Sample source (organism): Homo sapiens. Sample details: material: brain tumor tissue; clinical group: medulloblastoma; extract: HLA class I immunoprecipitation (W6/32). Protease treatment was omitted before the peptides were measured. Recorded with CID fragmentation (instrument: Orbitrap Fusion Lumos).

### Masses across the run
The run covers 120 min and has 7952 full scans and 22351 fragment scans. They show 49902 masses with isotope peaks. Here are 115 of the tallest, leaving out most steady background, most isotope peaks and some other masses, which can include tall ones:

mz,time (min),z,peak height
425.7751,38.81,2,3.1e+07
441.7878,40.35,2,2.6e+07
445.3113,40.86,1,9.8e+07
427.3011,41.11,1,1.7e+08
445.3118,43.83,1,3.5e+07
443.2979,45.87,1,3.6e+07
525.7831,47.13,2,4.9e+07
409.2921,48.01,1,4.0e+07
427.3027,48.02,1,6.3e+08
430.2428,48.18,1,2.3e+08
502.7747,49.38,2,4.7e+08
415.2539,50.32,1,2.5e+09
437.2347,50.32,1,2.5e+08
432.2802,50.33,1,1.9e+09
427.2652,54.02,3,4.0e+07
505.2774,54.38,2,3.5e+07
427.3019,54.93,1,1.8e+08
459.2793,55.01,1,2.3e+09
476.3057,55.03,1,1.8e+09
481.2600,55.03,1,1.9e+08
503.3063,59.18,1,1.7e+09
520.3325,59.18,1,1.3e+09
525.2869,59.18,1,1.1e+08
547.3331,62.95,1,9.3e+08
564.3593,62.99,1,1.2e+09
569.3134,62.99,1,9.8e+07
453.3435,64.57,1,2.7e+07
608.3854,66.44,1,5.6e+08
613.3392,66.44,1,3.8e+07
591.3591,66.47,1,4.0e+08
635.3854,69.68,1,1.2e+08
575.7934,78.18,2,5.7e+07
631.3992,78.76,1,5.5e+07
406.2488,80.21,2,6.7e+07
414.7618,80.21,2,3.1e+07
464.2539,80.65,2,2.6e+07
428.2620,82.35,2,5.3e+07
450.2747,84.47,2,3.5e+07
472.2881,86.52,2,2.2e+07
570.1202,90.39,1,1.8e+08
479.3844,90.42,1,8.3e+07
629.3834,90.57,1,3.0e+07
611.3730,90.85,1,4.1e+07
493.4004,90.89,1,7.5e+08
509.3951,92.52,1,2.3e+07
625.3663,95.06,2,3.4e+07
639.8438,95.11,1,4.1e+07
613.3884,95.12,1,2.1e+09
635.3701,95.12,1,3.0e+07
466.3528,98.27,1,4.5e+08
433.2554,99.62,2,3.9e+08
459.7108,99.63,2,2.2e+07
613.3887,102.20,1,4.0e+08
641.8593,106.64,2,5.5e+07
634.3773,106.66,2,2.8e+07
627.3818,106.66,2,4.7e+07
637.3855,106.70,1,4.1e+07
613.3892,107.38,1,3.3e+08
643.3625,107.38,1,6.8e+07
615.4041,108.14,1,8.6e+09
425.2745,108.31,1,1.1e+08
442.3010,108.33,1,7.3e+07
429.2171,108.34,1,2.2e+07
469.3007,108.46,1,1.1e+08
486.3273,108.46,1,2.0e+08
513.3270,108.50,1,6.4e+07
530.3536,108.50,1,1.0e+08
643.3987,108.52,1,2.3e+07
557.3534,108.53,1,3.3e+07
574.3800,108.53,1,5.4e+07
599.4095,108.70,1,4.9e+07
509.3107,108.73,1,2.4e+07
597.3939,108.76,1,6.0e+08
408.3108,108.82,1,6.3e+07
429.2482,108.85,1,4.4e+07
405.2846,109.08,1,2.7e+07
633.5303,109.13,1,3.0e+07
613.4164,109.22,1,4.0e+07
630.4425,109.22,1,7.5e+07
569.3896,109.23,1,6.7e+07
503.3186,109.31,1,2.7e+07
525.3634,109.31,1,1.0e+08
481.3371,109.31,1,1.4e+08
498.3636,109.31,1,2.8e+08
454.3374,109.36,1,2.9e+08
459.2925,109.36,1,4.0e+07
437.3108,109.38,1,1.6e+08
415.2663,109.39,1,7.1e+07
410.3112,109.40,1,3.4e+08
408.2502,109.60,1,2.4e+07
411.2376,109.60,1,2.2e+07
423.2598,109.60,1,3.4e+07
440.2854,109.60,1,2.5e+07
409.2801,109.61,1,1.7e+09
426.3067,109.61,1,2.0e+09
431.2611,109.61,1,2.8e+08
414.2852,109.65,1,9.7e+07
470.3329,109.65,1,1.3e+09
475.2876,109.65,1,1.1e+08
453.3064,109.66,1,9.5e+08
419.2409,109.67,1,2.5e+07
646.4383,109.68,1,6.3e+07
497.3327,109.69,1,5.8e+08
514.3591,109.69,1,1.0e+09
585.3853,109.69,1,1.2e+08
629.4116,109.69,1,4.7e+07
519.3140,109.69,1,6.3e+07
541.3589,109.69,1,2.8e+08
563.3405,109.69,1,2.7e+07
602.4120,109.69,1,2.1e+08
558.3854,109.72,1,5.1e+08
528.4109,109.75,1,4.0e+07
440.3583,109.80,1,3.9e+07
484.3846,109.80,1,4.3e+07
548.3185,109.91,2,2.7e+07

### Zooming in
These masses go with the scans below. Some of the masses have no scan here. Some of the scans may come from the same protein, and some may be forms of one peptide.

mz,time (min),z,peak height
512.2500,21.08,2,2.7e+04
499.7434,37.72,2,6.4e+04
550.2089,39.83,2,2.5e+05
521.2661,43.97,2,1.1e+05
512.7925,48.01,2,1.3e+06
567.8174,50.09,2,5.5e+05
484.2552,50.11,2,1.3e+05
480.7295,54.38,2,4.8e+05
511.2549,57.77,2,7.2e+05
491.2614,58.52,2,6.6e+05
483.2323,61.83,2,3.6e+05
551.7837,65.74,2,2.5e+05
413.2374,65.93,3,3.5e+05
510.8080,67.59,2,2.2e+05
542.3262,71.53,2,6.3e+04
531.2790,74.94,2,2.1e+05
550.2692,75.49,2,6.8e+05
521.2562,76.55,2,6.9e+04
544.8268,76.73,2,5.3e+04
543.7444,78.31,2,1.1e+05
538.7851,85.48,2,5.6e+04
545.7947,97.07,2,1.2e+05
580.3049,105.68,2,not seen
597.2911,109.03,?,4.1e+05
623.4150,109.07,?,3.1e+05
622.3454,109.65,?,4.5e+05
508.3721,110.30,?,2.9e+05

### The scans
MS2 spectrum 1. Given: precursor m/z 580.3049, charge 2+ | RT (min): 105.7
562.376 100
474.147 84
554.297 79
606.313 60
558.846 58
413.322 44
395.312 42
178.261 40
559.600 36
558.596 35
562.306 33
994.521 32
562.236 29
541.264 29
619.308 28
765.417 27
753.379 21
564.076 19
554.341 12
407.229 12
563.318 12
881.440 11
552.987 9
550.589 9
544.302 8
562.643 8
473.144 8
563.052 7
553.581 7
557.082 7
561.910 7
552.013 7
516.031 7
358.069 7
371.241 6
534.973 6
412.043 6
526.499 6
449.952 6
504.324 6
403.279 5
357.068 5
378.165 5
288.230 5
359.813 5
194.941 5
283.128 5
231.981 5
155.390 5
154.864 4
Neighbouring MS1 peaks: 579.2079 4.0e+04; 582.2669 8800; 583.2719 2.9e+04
Annotated peaks:
| m/z | ion |
|---|---|
| 407.229 | y3 |
| 554.297 | y4 |
| 606.313 | b5 |
| 753.379 | b6 |
| 881.440 | b7 |
| 994.521 | b8 |
Best candidate: LYDTIFQIF
ID confidence: 0.98
Protein: Caspase-4 (CASP4, P49662) (or a close relative)

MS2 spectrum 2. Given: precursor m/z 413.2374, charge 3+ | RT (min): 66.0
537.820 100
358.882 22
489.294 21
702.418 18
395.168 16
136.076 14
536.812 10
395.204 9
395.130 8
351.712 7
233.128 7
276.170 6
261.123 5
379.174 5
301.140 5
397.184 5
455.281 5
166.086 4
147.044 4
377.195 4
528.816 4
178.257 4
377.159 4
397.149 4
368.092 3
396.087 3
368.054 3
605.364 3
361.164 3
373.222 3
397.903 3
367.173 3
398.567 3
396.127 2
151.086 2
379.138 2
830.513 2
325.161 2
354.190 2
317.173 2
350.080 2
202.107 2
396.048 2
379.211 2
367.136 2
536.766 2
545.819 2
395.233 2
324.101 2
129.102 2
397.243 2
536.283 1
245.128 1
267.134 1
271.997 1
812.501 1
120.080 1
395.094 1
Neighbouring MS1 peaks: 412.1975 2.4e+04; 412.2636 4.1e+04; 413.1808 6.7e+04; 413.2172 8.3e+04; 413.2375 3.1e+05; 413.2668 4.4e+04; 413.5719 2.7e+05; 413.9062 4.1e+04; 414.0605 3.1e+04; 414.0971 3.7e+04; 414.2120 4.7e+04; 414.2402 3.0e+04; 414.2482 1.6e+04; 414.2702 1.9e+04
Annotated peaks:
| m/z | ion |
|---|---|
| 120.080 | Imm-F |
| 136.076 | Imm-Y |
| 166.086 | y1 |
| 233.128 | a2 |
| 245.128 | int(PF) |
| 261.123 | b2 |
| 267.134 | y2 |
| 276.170 | int(FK) |
| 317.173 | b5 2+ |
| 351.712 | y6 2+ |
| 358.882 | y9 3+ |
| 373.222 | int(PFK) |
| 489.294 | y8 2+ |
| 528.816 | y9-H2O 2+ |
| 536.283 | b4 |
| 536.812 | b9 2+ |
| 537.820 | y9 2+ |
| 605.364 | y5 |
| 702.418 | y6 |
| 812.501 | y7-H2O |
| 830.513 | y7 |
Best candidate: YPFKPPKITF
ID confidence: 0.99
Protein: Ubiquitin-conjugating enzyme E2 L3 (UBE2L3, P68036)

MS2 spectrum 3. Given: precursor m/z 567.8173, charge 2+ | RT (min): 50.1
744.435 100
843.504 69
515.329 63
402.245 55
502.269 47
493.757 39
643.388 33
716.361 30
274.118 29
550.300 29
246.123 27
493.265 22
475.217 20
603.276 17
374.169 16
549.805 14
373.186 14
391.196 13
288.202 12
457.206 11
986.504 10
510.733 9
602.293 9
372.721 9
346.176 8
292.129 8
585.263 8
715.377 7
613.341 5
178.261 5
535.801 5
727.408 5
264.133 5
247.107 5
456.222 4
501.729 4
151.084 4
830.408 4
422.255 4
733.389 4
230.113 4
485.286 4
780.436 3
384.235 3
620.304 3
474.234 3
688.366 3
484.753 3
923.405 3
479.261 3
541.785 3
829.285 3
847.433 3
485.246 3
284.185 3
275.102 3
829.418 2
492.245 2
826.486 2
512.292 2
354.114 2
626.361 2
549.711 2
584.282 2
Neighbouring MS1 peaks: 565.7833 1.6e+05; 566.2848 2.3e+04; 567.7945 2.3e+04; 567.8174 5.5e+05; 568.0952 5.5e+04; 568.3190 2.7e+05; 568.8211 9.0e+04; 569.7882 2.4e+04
Annotated peaks:
| m/z | ion |
|---|---|
| 230.113 | int(TQ) |
| 264.133 | a2 |
| 274.118 | b2-H2O |
| 275.102 | b2-NH3 |
| 288.202 | y2 |
| 292.129 | b2 |
| 372.721 | y6 2+ |
| 373.186 | b3-H2O |
| 374.169 | b3-NH3 |
| 384.235 | y3-H2O |
| 391.196 | b3 |
| 402.245 | y3 |
| 422.255 | y7 2+ |
| 474.234 | b4-H2O |
| 475.217 | b4-NH3 |
| 492.245 | b4 |
| 493.265 | b8-H2O 2+ |
| 493.757 | b8-NH3 2+ |
| 502.269 | b8 2+ |
| 512.292 | int(QINR) |
| 515.329 | y4 |
| 602.293 | b5-H2O |
| 603.276 | b5-NH3 |
| 620.304 | b5 |
| 626.361 | y5-NH3 |
| 643.388 | y5 |
| 715.377 | b6-H2O |
| 716.361 | b6-NH3 |
| 727.408 | y6-NH3 |
| 733.389 | b6 |
| 744.435 | y6 |
| 829.418 | b7-H2O |
| 830.408 | b7-NH3 |
| 843.504 | y7 |
| 847.433 | b7 |
| 986.504 | b8-NH3 |
Best candidate: QYVTQINRL
ID confidence: 0.99
Protein: Phosphatidylinositol 3,4,5-trisphosphate-dependent Rac exchanger 1 protein (PREX1, Q8TCU6)

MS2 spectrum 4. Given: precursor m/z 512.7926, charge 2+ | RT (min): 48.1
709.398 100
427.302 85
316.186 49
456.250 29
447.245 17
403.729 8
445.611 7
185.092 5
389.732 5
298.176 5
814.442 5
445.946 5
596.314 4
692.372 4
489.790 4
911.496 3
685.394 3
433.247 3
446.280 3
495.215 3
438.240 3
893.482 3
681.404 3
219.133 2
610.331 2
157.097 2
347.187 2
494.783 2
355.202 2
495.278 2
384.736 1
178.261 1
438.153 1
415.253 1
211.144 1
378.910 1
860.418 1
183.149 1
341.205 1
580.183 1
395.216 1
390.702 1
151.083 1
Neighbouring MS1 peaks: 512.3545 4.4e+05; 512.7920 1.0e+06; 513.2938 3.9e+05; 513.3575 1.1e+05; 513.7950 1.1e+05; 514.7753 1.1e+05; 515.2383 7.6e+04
Annotated peaks:
| m/z | ion |
|---|---|
| 157.097 | int(PS-CO) |
| 185.092 | int(PS) |
| 219.133 | y2 |
| 298.176 | b3-H2O |
| 316.186 | b3 |
| 355.202 | b6 2+ |
| 395.216 | b7-NH3 2+ |
| 403.729 | b7 2+ |
| 438.240 | b8-H2O 2+ |
| 447.245 | b8 2+ |
| 456.250 | y8 2+ |
| 681.404 | a6 |
| 692.372 | b6-NH3 |
| 709.398 | b6 |
| 893.482 | b8 |
| 911.496 | y8 |
Best candidate: LTTHQKPSI
ID confidence: 0.85
Protein: Dynein axonemal heavy chain 7 (DNAH7, Q8WXX0)

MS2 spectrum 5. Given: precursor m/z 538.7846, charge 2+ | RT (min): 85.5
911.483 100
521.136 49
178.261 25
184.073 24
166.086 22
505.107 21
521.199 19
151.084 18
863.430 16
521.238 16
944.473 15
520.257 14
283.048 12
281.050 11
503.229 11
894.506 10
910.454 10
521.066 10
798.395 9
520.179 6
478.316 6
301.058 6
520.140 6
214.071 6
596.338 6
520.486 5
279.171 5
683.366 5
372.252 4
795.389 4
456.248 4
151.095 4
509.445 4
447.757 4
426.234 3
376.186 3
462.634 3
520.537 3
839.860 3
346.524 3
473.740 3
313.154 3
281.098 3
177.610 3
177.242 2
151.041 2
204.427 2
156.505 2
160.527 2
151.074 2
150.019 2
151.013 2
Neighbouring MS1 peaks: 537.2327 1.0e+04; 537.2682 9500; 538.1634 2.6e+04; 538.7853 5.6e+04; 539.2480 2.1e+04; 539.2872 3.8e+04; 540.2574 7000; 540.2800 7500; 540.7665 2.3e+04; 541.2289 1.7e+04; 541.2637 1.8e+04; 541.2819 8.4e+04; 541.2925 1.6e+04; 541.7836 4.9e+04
Annotated peaks:
| m/z | ion |
|---|---|
| 151.084 | b2-H2O |
| 166.086 | y1 |
| 279.171 | y2 |
| 376.186 | y3-H2O |
| 426.234 | b5 |
| 596.338 | b7 |
| 683.366 | b8 |
| 795.389 | y8 |
| 798.395 | b9 |
| 911.483 | b10 |
Best candidate: APIGSGLSDLF
ID confidence: 0.99
Protein: AP-1 complex subunit beta-1 (AP1B1, Q10567)

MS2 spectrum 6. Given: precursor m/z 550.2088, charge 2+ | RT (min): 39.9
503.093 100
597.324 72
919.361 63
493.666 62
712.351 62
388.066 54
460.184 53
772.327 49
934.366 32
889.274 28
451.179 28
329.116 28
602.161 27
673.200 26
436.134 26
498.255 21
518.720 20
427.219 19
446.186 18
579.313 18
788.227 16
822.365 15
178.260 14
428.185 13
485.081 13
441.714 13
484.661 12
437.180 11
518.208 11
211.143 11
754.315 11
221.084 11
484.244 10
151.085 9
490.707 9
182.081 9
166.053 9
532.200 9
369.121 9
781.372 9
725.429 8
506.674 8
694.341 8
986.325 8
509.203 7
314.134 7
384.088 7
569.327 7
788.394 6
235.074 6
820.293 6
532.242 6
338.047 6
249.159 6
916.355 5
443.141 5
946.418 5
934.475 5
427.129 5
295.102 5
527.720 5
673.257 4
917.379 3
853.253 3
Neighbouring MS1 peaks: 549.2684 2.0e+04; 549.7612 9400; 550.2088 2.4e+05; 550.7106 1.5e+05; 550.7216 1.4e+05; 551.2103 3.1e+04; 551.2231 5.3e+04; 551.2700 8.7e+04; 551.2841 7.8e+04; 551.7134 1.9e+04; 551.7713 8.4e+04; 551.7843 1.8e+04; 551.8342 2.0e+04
Annotated peaks:
| m/z | ion |
|---|---|
| 166.053 | y1 |
| 211.143 | b2 |
| 518.208 | precursor-CH4SO 2+ |
| 889.274 | y8 |
| 916.355 | b9-H2O |
| 934.366 | b9 |
| 986.325 | y9 |
Best candidate: IPCSDDCSLM[Oxidation]
ID confidence: 0.65
Protein: Dynein axonemal heavy chain 7 (DNAH7, Q8WXX0), if the peptide is right

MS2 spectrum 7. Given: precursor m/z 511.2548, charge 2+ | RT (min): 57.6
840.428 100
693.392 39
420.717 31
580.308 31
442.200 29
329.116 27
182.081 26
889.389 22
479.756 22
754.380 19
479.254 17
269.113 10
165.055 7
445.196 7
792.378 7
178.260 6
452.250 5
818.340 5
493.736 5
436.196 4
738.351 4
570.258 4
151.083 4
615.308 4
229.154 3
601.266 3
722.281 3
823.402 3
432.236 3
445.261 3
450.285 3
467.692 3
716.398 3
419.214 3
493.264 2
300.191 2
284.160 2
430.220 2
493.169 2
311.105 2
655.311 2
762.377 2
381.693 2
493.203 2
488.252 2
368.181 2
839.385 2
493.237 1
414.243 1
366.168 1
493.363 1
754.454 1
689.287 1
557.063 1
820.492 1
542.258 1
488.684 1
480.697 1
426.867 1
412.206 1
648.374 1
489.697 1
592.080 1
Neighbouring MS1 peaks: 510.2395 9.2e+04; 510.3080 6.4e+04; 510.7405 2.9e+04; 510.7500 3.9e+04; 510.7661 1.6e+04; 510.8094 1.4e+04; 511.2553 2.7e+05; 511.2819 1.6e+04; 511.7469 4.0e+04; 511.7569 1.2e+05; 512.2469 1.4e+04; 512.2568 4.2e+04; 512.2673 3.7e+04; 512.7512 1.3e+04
Annotated peaks:
| m/z | ion |
|---|---|
| 182.081 | y1 |
| 284.160 | b3 |
| 311.105 | y2-H2O |
| 329.116 | y2 |
| 442.200 | y3 |
| 452.250 | b5 |
| 479.254 | precursor-CH4SO 2+ |
| 570.258 | y4 |
| 580.308 | b6 |
| 693.392 | b7 |
| 738.351 | y6 |
| 823.402 | b8-NH3 |
| 840.428 | b8 |
Best candidate: VPSPAQIM[Oxidation]Y
ID confidence: 0.99
Protein: Protein RCC2 (RCC2, Q9P258)

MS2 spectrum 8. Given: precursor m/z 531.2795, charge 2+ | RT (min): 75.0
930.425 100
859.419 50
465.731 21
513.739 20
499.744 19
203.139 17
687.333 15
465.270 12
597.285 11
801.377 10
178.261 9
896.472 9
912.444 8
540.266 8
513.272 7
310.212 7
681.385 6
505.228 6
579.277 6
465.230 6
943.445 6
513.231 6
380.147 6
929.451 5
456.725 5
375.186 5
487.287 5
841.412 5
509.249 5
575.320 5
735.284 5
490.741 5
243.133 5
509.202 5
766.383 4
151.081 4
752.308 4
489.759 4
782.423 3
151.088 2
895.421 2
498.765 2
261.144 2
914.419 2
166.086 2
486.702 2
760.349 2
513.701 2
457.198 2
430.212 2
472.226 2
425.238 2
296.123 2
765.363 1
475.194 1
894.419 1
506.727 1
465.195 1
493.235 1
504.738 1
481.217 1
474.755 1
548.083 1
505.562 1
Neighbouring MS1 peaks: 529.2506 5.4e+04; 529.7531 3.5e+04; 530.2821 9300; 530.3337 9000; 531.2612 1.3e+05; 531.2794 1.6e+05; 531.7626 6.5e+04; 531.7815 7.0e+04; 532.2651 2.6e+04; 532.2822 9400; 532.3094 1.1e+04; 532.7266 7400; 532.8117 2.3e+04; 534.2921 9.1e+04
Annotated peaks:
| m/z | ion |
|---|---|
| 203.139 | y2 |
| 465.270 | y4 |
| 579.277 | b5-H2O |
| 597.285 | b5 |
| 760.349 | b6 |
| 841.412 | b7-H2O |
| 859.419 | b7 |
| 912.444 | b8-H2O |
Best candidate: EPELQYVAL
ID confidence: 0.90
Protein: AP-1 complex subunit beta-1 (AP1B1, Q10567)
Probable co-eluting peptide: LPVDDFNEL (2+, m/z 531.26): y2 261.144, b3 310.212, y3 375.186, b4 425.238, b5 540.266, b6 687.333, y6 752.308, b7 801.377

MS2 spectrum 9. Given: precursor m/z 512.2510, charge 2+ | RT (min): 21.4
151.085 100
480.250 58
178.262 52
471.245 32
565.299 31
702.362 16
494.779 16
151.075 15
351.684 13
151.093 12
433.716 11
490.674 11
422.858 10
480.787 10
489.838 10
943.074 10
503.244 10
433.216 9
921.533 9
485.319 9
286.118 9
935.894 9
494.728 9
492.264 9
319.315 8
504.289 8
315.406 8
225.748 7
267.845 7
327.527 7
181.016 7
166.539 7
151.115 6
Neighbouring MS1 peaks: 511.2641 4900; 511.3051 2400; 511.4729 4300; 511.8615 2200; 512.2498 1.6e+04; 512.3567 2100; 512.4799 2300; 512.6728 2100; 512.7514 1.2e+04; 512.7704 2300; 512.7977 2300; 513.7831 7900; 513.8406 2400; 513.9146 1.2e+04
Annotated peaks: -
Best candidate: unknown

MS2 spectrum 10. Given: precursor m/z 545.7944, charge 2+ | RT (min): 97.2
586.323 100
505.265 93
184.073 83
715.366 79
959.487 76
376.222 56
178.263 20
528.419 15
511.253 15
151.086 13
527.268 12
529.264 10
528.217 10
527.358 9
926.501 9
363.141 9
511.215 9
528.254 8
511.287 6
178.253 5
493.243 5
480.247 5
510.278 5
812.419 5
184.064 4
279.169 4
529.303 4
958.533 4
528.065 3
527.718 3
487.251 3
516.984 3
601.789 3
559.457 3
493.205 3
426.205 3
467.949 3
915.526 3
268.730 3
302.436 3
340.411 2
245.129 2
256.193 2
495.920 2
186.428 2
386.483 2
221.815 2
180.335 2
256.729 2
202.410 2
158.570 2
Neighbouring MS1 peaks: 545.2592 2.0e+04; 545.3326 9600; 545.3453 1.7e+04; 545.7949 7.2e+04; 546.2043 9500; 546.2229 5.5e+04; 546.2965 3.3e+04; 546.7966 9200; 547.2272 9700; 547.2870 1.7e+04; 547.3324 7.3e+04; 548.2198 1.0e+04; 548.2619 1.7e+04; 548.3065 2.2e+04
Annotated peaks:
| m/z | ion |
|---|---|
| 245.129 | int(PF) |
| 279.169 | y2 |
| 376.222 | y3 |
| 487.251 | b4 |
| 505.265 | y4 |
| 586.323 | b5 |
| 715.366 | b6 |
| 812.419 | b7 |
| 959.487 | b8 |
Best candidate: LPEFVEPFL
ID confidence: 0.99
Protein: Pre-mRNA-processing-splicing factor 8 (PRPF8, Q6P2Q9)

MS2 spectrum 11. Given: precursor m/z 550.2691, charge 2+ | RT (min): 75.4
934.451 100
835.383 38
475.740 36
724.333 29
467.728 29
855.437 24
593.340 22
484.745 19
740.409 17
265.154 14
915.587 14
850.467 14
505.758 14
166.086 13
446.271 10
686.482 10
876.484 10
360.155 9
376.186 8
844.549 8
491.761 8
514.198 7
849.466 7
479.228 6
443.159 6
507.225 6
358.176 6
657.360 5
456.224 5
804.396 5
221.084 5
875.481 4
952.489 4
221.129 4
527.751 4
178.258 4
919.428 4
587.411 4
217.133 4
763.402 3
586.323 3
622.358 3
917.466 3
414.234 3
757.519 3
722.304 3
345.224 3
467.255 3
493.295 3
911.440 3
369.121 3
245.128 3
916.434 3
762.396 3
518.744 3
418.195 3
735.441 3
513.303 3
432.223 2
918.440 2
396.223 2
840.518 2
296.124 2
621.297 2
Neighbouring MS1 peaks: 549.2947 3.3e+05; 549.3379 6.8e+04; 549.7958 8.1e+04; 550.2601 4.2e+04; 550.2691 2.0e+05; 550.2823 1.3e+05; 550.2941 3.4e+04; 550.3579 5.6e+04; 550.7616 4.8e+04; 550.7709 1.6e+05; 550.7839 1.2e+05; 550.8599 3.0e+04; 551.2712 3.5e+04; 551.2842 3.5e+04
Annotated peaks:
| m/z | ion |
|---|---|
| 166.086 | y1 |
| 265.154 | y2 |
| 722.304 | b6 |
| 835.383 | b7 |
| 916.434 | b8-H2O |
| 934.451 | b8 |
Best candidate: YSINEDLVF
ID confidence: 0.90
Protein: Phosphatidylinositol 3,4,5-trisphosphate-dependent Rac exchanger 1 protein (PREX1, Q8TCU6)
Probable co-eluting peptide: FPDFFTRVA (2+, m/z 550.28): b2 245.128, y3 345.224, b3 360.155, y4 446.271, b4 507.225, y5 593.340, y6 740.409, y7 855.437, b7 911.440, y8 952.489

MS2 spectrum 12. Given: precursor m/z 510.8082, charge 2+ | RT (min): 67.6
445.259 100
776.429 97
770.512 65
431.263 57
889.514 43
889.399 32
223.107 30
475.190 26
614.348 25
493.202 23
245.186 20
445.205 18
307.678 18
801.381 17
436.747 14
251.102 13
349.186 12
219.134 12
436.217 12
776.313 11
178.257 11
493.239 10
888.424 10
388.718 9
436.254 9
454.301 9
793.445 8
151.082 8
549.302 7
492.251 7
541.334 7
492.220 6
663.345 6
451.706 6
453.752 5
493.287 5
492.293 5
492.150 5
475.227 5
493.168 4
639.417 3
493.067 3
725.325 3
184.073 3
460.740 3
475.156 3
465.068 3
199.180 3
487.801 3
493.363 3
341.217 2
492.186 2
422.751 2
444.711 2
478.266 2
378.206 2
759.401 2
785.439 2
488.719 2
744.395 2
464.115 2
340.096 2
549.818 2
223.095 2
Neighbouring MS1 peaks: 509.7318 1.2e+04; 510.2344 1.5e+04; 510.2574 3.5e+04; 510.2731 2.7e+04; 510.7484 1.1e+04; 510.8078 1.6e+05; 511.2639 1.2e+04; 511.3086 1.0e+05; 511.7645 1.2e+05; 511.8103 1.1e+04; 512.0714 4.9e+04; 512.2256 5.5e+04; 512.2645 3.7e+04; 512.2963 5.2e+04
Annotated peaks:
| m/z | ion |
|---|---|
| 223.107 | a2 |
| 245.186 | y2 |
| 251.102 | b2 |
| 341.217 | int(INI) |
| 349.186 | int(YGK) |
| 388.718 | b7 2+ |
| 436.217 | b4 |
| 436.254 | b8-H2O 2+ |
| 436.747 | b8-NH3 2+ |
| 445.259 | b8 2+ |
| 454.301 | y4-H2O |
| 549.302 | b5 |
| 663.345 | b6 |
| 759.401 | b7-NH3 |
| 770.512 | y7 |
| 776.429 | b7 |
| 889.514 | b8 |
Best candidate: SYGKINILL
ID confidence: 0.99
Protein: Activating signal cointegrator 1 complex subunit 3 (ASCC3, Q8N3C0)

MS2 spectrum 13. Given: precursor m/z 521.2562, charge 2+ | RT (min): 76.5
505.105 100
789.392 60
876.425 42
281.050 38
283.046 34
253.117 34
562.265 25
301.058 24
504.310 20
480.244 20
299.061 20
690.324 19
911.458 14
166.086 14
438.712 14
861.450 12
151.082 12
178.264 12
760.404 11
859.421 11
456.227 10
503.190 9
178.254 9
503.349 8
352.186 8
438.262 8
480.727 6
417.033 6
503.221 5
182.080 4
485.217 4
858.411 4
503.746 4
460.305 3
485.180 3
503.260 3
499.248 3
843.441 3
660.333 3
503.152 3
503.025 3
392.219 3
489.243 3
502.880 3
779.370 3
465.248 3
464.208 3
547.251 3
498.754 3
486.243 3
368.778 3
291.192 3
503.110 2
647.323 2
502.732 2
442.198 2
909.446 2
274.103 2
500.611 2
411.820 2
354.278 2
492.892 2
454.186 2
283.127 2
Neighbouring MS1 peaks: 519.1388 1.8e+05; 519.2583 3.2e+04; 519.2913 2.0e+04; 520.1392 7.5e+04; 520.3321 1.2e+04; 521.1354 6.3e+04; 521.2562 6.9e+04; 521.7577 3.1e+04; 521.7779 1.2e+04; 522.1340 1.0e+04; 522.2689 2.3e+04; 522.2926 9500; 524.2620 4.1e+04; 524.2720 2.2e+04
Annotated peaks:
| m/z | ion |
|---|---|
| 166.086 | y1 |
| 253.117 | y2 |
| 352.186 | y3 |
| 480.244 | y4 |
| 562.265 | b5 |
| 690.324 | b6 |
| 779.370 | y7-H2O |
| 789.392 | b7 |
| 858.411 | b8-H2O |
| 876.425 | b8 |
Best candidate: FPPGYQVSF
ID confidence: 0.99
Protein: Low affinity immunoglobulin gamma Fc region receptor III-A (FCGR3A, P08637)

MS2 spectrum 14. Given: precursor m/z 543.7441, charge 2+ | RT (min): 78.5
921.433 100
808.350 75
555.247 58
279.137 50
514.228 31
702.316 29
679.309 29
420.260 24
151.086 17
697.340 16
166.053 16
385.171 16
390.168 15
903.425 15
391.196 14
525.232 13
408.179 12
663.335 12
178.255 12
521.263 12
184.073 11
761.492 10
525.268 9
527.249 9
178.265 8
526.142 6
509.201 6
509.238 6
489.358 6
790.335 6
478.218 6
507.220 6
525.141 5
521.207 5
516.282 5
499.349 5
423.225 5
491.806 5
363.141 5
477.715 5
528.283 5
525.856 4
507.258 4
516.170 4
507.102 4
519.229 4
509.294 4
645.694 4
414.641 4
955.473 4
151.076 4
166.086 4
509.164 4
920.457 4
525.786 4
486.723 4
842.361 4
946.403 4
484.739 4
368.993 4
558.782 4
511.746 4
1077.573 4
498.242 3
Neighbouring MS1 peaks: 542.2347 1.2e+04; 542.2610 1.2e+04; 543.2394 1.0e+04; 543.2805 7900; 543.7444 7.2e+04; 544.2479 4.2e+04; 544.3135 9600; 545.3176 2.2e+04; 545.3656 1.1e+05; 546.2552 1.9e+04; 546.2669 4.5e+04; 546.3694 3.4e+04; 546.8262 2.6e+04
Annotated peaks:
| m/z | ion |
|---|---|
| 166.053 | y1 |
| 279.137 | y2 |
| 385.171 | b4 |
| 390.168 | y3-H2O |
| 408.179 | y3 |
| 511.746 | precursor-CH4SO 2+ |
| 514.228 | b5-H2O |
| 555.247 | y4 |
| 679.309 | b6 |
| 702.316 | y5 |
| 790.335 | b7-H2O |
| 808.350 | b7 |
| 903.425 | b8-H2O |
| 921.433 | b8 |
Best candidate: SPAEFFELM[Oxidation]
ID confidence: 0.99
Protein: CDP-diacylglycerol--glycerol-3-phosphate 3-phosphatidyltransferase, mitochondrial (PGS1, Q32NB8)

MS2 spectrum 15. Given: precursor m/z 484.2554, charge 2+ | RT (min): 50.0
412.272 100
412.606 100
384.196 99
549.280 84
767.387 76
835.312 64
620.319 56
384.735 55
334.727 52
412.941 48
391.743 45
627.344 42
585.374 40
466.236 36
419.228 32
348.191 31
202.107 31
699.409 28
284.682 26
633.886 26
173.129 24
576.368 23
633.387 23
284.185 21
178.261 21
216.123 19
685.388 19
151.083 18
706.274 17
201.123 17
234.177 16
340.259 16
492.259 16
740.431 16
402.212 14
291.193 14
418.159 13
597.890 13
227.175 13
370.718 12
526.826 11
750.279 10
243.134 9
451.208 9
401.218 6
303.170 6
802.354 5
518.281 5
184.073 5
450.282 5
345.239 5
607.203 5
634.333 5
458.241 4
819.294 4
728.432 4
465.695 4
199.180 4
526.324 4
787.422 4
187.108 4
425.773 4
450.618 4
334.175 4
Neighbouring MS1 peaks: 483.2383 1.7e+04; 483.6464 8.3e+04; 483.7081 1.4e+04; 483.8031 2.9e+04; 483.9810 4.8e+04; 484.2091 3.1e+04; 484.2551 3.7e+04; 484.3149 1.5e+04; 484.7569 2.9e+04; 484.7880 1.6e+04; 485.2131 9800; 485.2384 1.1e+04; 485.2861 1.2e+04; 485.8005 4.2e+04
Annotated peaks:
| m/z | ion |
|---|---|
| 173.129 | a2 |
| 201.123 | b2 |
| 348.191 | b3 |
| 384.196 | y7 2+ |
| 401.218 | b4-H2O |
| 419.228 | b4 |
| 458.241 | b5-H2O |
| 492.259 | y4 |
| 549.280 | y5 |
| 620.319 | y6 |
| 767.387 | y7 |
Best candidate: SLFAGGM[Oxidation]LR
ID confidence: 0.99
Protein: Transmembrane emp24 domain-containing protein 9 (TMED9, Q9BVK6)

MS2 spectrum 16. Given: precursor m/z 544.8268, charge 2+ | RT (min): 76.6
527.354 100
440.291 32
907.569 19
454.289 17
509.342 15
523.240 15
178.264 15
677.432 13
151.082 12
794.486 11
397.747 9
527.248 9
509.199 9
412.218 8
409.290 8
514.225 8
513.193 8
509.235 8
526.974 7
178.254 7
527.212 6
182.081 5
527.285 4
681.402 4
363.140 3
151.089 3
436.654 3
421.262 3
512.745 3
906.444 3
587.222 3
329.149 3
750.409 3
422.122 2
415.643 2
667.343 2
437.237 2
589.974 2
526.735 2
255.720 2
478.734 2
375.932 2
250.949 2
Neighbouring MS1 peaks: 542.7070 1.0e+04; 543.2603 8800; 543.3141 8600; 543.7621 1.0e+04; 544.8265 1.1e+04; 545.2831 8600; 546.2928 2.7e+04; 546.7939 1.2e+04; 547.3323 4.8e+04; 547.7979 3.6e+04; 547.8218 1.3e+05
Annotated peaks:
| m/z | ion |
|---|---|
| 182.081 | y1 |
| 397.747 | b7 2+ |
| 412.218 | b4 |
| 454.289 | b8 2+ |
| 677.432 | y5 |
| 681.402 | b6 |
| 794.486 | b7 |
| 907.569 | b8 |
Best candidate: SPNILRLIY
ID confidence: 0.99
Protein: Ubiquitin-like protein 3 (UBL3, O95164)

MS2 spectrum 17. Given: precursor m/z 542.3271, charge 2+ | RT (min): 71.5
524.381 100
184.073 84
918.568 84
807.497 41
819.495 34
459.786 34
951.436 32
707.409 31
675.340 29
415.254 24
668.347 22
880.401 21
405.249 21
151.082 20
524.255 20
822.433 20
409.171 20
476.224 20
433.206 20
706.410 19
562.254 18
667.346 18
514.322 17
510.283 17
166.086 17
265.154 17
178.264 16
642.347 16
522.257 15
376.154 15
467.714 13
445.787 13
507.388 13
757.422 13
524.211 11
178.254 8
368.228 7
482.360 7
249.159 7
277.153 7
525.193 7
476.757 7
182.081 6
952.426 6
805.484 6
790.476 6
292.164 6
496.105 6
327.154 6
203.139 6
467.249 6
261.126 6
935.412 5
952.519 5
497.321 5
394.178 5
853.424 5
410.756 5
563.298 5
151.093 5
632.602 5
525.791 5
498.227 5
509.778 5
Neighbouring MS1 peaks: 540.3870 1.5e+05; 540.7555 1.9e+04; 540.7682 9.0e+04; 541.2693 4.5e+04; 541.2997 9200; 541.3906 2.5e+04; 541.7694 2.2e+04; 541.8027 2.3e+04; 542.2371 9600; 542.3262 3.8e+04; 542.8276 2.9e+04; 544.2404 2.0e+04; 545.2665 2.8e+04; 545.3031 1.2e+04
Annotated peaks:
| m/z | ion |
|---|---|
| 166.086 | y1 |
| 249.159 | a2 |
| 265.154 | y2 |
| 277.153 | b2 |
| 405.249 | b3 |
| 415.254 | int(TSIL) |
| 459.786 | b8 2+ |
| 706.410 | b6 |
| 790.476 | y7-NH3 |
| 807.497 | y7 |
| 819.495 | b7 |
| 918.568 | b8 |
Best candidate: IYKTSILVF
ID confidence: 0.99
Protein: Serine/threonine-protein kinase RIO1 (RIOK1, Q9BRS2)

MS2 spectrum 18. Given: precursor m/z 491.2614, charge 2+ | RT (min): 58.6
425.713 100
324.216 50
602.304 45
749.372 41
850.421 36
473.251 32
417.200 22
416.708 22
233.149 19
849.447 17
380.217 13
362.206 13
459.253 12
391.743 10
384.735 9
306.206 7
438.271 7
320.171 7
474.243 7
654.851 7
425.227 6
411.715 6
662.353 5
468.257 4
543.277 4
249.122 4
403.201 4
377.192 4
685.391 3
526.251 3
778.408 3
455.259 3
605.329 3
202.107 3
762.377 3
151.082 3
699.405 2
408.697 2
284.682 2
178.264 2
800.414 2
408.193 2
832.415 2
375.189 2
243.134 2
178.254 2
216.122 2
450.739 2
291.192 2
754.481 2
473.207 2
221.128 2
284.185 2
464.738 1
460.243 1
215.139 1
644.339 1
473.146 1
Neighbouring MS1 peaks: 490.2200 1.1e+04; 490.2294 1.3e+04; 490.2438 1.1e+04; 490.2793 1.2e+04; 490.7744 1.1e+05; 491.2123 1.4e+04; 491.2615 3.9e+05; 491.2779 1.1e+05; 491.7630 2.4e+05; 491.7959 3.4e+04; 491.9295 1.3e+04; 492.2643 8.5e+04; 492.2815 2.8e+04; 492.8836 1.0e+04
Annotated peaks:
| m/z | ion |
|---|---|
| 215.139 | y2-H2O |
| 221.128 | int(FT-CO) |
| 233.149 | y2 |
| 249.122 | int(FT) |
| 320.171 | b2 |
| 362.206 | y3-H2O |
| 375.189 | b6 2+ |
| 377.192 | b3 |
| 380.217 | y3 |
| 416.708 | b7-H2O 2+ |
| 417.200 | b7-NH3 2+ |
| 425.713 | b7 2+ |
| 474.243 | b4 |
| 602.304 | b5 |
| 605.329 | y5 |
| 644.339 | y6-H2O |
| 662.353 | y6 |
| 749.372 | b6 |
| 832.415 | b7-H2O |
| 850.421 | b7 |
Best candidate: RYGPQFTL
ID confidence: 0.99
Protein: Protocadherin gamma-A1 (PCDHGA1, Q9Y5H4) (or a close relative)
Probable co-eluting peptide: LPVQPENAL (2+, m/z 490.77): b4 438.271, y5 543.277, b7 778.408, b8 849.447

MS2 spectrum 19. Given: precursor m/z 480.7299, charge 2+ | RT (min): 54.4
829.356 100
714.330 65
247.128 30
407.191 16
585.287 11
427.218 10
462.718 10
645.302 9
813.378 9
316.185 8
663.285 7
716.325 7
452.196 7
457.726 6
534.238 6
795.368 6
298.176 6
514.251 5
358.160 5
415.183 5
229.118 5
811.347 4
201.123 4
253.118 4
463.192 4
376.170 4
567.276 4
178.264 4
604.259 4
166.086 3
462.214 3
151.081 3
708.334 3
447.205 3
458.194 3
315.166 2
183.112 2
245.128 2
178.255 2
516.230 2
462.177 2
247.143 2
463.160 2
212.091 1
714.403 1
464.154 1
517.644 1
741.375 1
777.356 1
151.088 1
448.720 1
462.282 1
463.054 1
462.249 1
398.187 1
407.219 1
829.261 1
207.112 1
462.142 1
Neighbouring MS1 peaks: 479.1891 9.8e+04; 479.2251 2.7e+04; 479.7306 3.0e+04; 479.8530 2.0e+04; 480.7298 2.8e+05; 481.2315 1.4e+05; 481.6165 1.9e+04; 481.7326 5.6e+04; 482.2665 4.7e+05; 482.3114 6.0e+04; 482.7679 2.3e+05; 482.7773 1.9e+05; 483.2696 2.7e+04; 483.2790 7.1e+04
Annotated peaks:
| m/z | ion |
|---|---|
| 229.118 | y2-H2O |
| 247.128 | y2 |
| 298.176 | b3 |
| 358.160 | y3-H2O |
| 376.170 | y3 |
| 427.218 | b4 |
| 447.205 | y4 |
| 514.251 | b5 |
| 516.230 | y5-H2O |
| 534.238 | y5 |
| 567.276 | b6-H2O |
| 585.287 | b6 |
| 663.285 | y6 |
| 714.330 | b7 |
| 811.347 | b8-H2O |
| 829.356 | b8 |
Best candidate: SPIESAEDL
ID confidence: 0.99
Protein: Glutamate receptor 1 (GRIA1, P42261) (or a close relative)
Probable co-eluting peptide: FPDKGYSF (2+, m/z 480.73): y1 166.086, b2 245.128, y2 253.118, b6 708.334, y6 716.325, b7 795.368, y7 813.378

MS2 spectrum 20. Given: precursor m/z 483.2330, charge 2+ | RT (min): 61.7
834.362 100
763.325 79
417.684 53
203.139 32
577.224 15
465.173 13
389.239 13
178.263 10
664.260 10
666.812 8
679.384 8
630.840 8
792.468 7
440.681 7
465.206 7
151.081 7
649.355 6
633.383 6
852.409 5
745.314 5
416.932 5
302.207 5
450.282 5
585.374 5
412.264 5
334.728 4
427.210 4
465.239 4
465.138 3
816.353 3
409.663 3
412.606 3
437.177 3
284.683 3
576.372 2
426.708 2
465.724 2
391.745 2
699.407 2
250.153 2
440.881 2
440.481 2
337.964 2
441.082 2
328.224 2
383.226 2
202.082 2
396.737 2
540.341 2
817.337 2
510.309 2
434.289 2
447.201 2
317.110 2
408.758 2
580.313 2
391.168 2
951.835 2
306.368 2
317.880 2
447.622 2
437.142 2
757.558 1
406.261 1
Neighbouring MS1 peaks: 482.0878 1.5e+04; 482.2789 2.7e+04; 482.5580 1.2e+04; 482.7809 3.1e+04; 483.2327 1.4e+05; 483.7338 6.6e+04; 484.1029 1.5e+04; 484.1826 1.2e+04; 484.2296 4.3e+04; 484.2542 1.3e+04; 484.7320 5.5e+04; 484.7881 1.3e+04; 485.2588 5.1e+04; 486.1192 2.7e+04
Annotated peaks:
| m/z | ion |
|---|---|
| 202.082 | b2 |
| 203.139 | y2 |
| 302.207 | y3 |
| 317.110 | b3 |
| 389.239 | y4 |
| 577.224 | b5 |
| 649.355 | y6 |
| 664.260 | b6 |
| 745.314 | b7-H2O |
| 763.325 | b7 |
| 816.353 | b8-H2O |
| 817.337 | b8-NH3 |
| 834.362 | b8 |
Best candidate: NSDPYSVAL
ID confidence: 0.99
Protein: NADPH oxidase 2 (CYBB, P04839)

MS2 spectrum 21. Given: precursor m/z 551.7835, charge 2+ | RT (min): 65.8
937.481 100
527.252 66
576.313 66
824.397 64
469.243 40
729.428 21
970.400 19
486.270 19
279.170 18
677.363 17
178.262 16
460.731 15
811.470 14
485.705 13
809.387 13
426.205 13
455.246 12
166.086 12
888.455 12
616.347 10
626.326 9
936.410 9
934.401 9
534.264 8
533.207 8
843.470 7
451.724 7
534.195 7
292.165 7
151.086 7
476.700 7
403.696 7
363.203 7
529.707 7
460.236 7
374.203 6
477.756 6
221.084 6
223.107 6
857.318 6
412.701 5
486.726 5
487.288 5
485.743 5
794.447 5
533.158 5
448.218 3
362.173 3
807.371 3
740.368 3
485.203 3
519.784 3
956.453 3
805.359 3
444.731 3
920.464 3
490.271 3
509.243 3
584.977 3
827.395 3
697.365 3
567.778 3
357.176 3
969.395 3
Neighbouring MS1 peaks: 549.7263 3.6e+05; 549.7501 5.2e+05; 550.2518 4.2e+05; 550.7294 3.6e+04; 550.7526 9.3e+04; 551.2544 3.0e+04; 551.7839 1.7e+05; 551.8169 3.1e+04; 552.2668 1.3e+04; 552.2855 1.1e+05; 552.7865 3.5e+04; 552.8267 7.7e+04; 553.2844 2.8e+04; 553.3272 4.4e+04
Annotated peaks:
| m/z | ion |
|---|---|
| 166.086 | y1 |
| 279.170 | y2 |
| 362.173 | int(TM[Oxidation]L) |
| 363.203 | b3 |
| 403.696 | b7-H2O 2+ |
| 412.701 | b7 2+ |
| 426.205 | y3 |
| 448.218 | int(FSNV) |
| 460.236 | b8-H2O 2+ |
| 460.731 | b8-NH3 2+ |
| 469.243 | b8 2+ |
| 509.243 | y4-H2O |
| 519.784 | precursor-CH4SO 2+ |
| 527.252 | y4 |
| 576.313 | b5 |
| 626.326 | y5 |
| 677.363 | b6 |
| 740.368 | y6 |
| 807.371 | b7-NH3 |
| 809.387 | y7-H2O |
| 824.397 | b7 |
| 827.395 | y7 |
| 920.464 | b8-NH3 |
| 937.481 | b8 |
| 956.453 | y8-H2O |
Best candidate: KFSNVTM[Oxidation]LF
ID confidence: 0.99
Protein: Guanylate cyclase soluble subunit alpha-1 (GUCY1A1, Q02108)

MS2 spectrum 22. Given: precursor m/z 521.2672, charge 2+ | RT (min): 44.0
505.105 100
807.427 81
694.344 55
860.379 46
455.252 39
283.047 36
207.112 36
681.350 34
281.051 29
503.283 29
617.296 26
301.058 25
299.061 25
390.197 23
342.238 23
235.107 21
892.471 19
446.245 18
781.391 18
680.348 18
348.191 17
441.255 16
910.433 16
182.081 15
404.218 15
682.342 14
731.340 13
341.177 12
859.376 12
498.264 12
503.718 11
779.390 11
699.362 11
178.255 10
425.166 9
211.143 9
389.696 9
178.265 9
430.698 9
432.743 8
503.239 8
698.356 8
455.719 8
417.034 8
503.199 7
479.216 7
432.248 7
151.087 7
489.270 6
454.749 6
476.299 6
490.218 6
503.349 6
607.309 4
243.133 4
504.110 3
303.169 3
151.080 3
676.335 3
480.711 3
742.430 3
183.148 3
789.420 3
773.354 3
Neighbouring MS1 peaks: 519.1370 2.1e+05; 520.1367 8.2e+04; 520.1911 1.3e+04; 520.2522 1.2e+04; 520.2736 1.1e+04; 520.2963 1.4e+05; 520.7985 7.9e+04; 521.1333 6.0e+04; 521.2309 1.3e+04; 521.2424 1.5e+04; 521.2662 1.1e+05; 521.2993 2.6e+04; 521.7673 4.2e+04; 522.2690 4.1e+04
Annotated peaks:
| m/z | ion |
|---|---|
| 207.112 | a2 |
| 235.107 | b2 |
| 243.133 | y2-H2O |
| 348.191 | b3 |
| 404.218 | y7 2+ |
| 455.719 | b8 2+ |
| 479.216 | y4 |
| 489.270 | precursor-CH4SO 2+ |
| 607.309 | y5 |
| 676.335 | y6-H2O |
| 694.344 | y6 |
| 781.391 | b7 |
| 789.420 | y7-H2O |
| 807.427 | y7 |
| 910.433 | b8 |
Best candidate: AYLSKAM[Oxidation]EI
ID confidence: 0.99
Protein: Serine/threonine-protein kinase RIO1 (RIOK1, Q9BRS2)

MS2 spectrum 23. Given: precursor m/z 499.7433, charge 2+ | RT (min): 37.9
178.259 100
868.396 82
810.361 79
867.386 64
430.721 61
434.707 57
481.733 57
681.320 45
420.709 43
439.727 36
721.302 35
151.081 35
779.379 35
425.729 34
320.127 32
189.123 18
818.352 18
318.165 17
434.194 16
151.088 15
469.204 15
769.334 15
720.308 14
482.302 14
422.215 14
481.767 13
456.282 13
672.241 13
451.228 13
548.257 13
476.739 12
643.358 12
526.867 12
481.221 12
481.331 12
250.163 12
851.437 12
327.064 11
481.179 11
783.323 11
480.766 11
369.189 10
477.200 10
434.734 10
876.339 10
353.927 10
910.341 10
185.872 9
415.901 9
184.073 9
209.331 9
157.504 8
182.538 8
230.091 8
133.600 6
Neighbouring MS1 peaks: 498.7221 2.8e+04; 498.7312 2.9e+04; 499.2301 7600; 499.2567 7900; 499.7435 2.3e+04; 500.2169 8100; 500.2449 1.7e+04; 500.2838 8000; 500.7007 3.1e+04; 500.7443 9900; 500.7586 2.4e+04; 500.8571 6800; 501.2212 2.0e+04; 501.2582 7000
Annotated peaks:
| m/z | ion |
|---|---|
| 189.123 | y2 |
| 318.165 | y3 |
| 434.194 | b8 2+ |
| 451.228 | b4 |
| 548.257 | y5 |
| 681.320 | b6 |
| 810.361 | b7 |
| 867.386 | b8 |
Best candidate: HAIETEEGL
ID confidence: 0.90
Protein: Protein Jade-1 (JADE1, Q6IE81) (or a close relative)

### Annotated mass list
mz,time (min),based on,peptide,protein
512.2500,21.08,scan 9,unknown,-
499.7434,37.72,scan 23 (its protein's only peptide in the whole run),HAIETEEGL,JADE1 (or a close relative) (rests on one peptide)
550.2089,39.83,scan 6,IPCSDDCSLM[Oxidation] (uncertain),"DNAH7, if the peptide is right"
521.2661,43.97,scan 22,AYLSKAM[Oxidation]EI,RIOK1
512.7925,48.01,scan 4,LTTHQKPSI,DNAH7
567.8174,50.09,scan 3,QYVTQINRL,PREX1
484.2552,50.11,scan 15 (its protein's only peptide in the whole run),SLFAGGM[Oxidation]LR,TMED9 (rests on one peptide)
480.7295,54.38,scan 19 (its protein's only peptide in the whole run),SPIESAEDL,GRIA1 (or a close relative) (rests on one peptide)
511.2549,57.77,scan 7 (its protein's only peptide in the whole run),VPSPAQIM[Oxidation]Y,RCC2 (rests on one peptide)
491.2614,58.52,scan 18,RYGPQFTL,PCDHGA1 (or a close relative)
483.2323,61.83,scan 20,NSDPYSVAL,CYBB
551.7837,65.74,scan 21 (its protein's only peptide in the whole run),KFSNVTM[Oxidation]LF,GUCY1A1 (rests on one peptide)
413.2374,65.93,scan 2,YPFKPPKITF,UBE2L3
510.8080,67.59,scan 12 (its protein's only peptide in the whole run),SYGKINILL,ASCC3 (rests on one peptide)
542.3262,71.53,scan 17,IYKTSILVF,RIOK1
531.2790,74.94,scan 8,EPELQYVAL,AP1B1
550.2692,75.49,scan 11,YSINEDLVF,PREX1
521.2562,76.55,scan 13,FPPGYQVSF,FCGR3A
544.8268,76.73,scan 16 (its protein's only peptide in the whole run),SPNILRLIY,UBL3 (rests on one peptide)
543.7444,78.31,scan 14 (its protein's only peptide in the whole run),SPAEFFELM[Oxidation],PGS1 (rests on one peptide)
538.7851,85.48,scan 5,APIGSGLSDLF,AP1B1
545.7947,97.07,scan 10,LPEFVEPFL,PRPF8
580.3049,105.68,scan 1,LYDTIFQIF,CASP4 (or a close relative)
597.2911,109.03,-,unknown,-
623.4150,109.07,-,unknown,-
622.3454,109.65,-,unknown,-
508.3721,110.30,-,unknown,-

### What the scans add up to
- Scans 3 and 11: 2 peptides of Phosphatidylinositol 3,4,5-trisphosphate-dependent Rac exchanger 1 protein (PREX1, Q8TCU6). These scans cover residues 669-677 and 1095-1103 of its 1659 residues.
- Scans 5 and 8: 2 peptides of AP-1 complex subunit beta-1 (AP1B1, Q10567). These scans cover residues 295-303 and 693-703 of its 949 residues.
- Scans 17 and 22: 2 peptides of Serine/threonine-protein kinase RIO1 (RIOK1, Q9BRS2). These scans cover residues 209-217 and 397-405 of its 568 residues.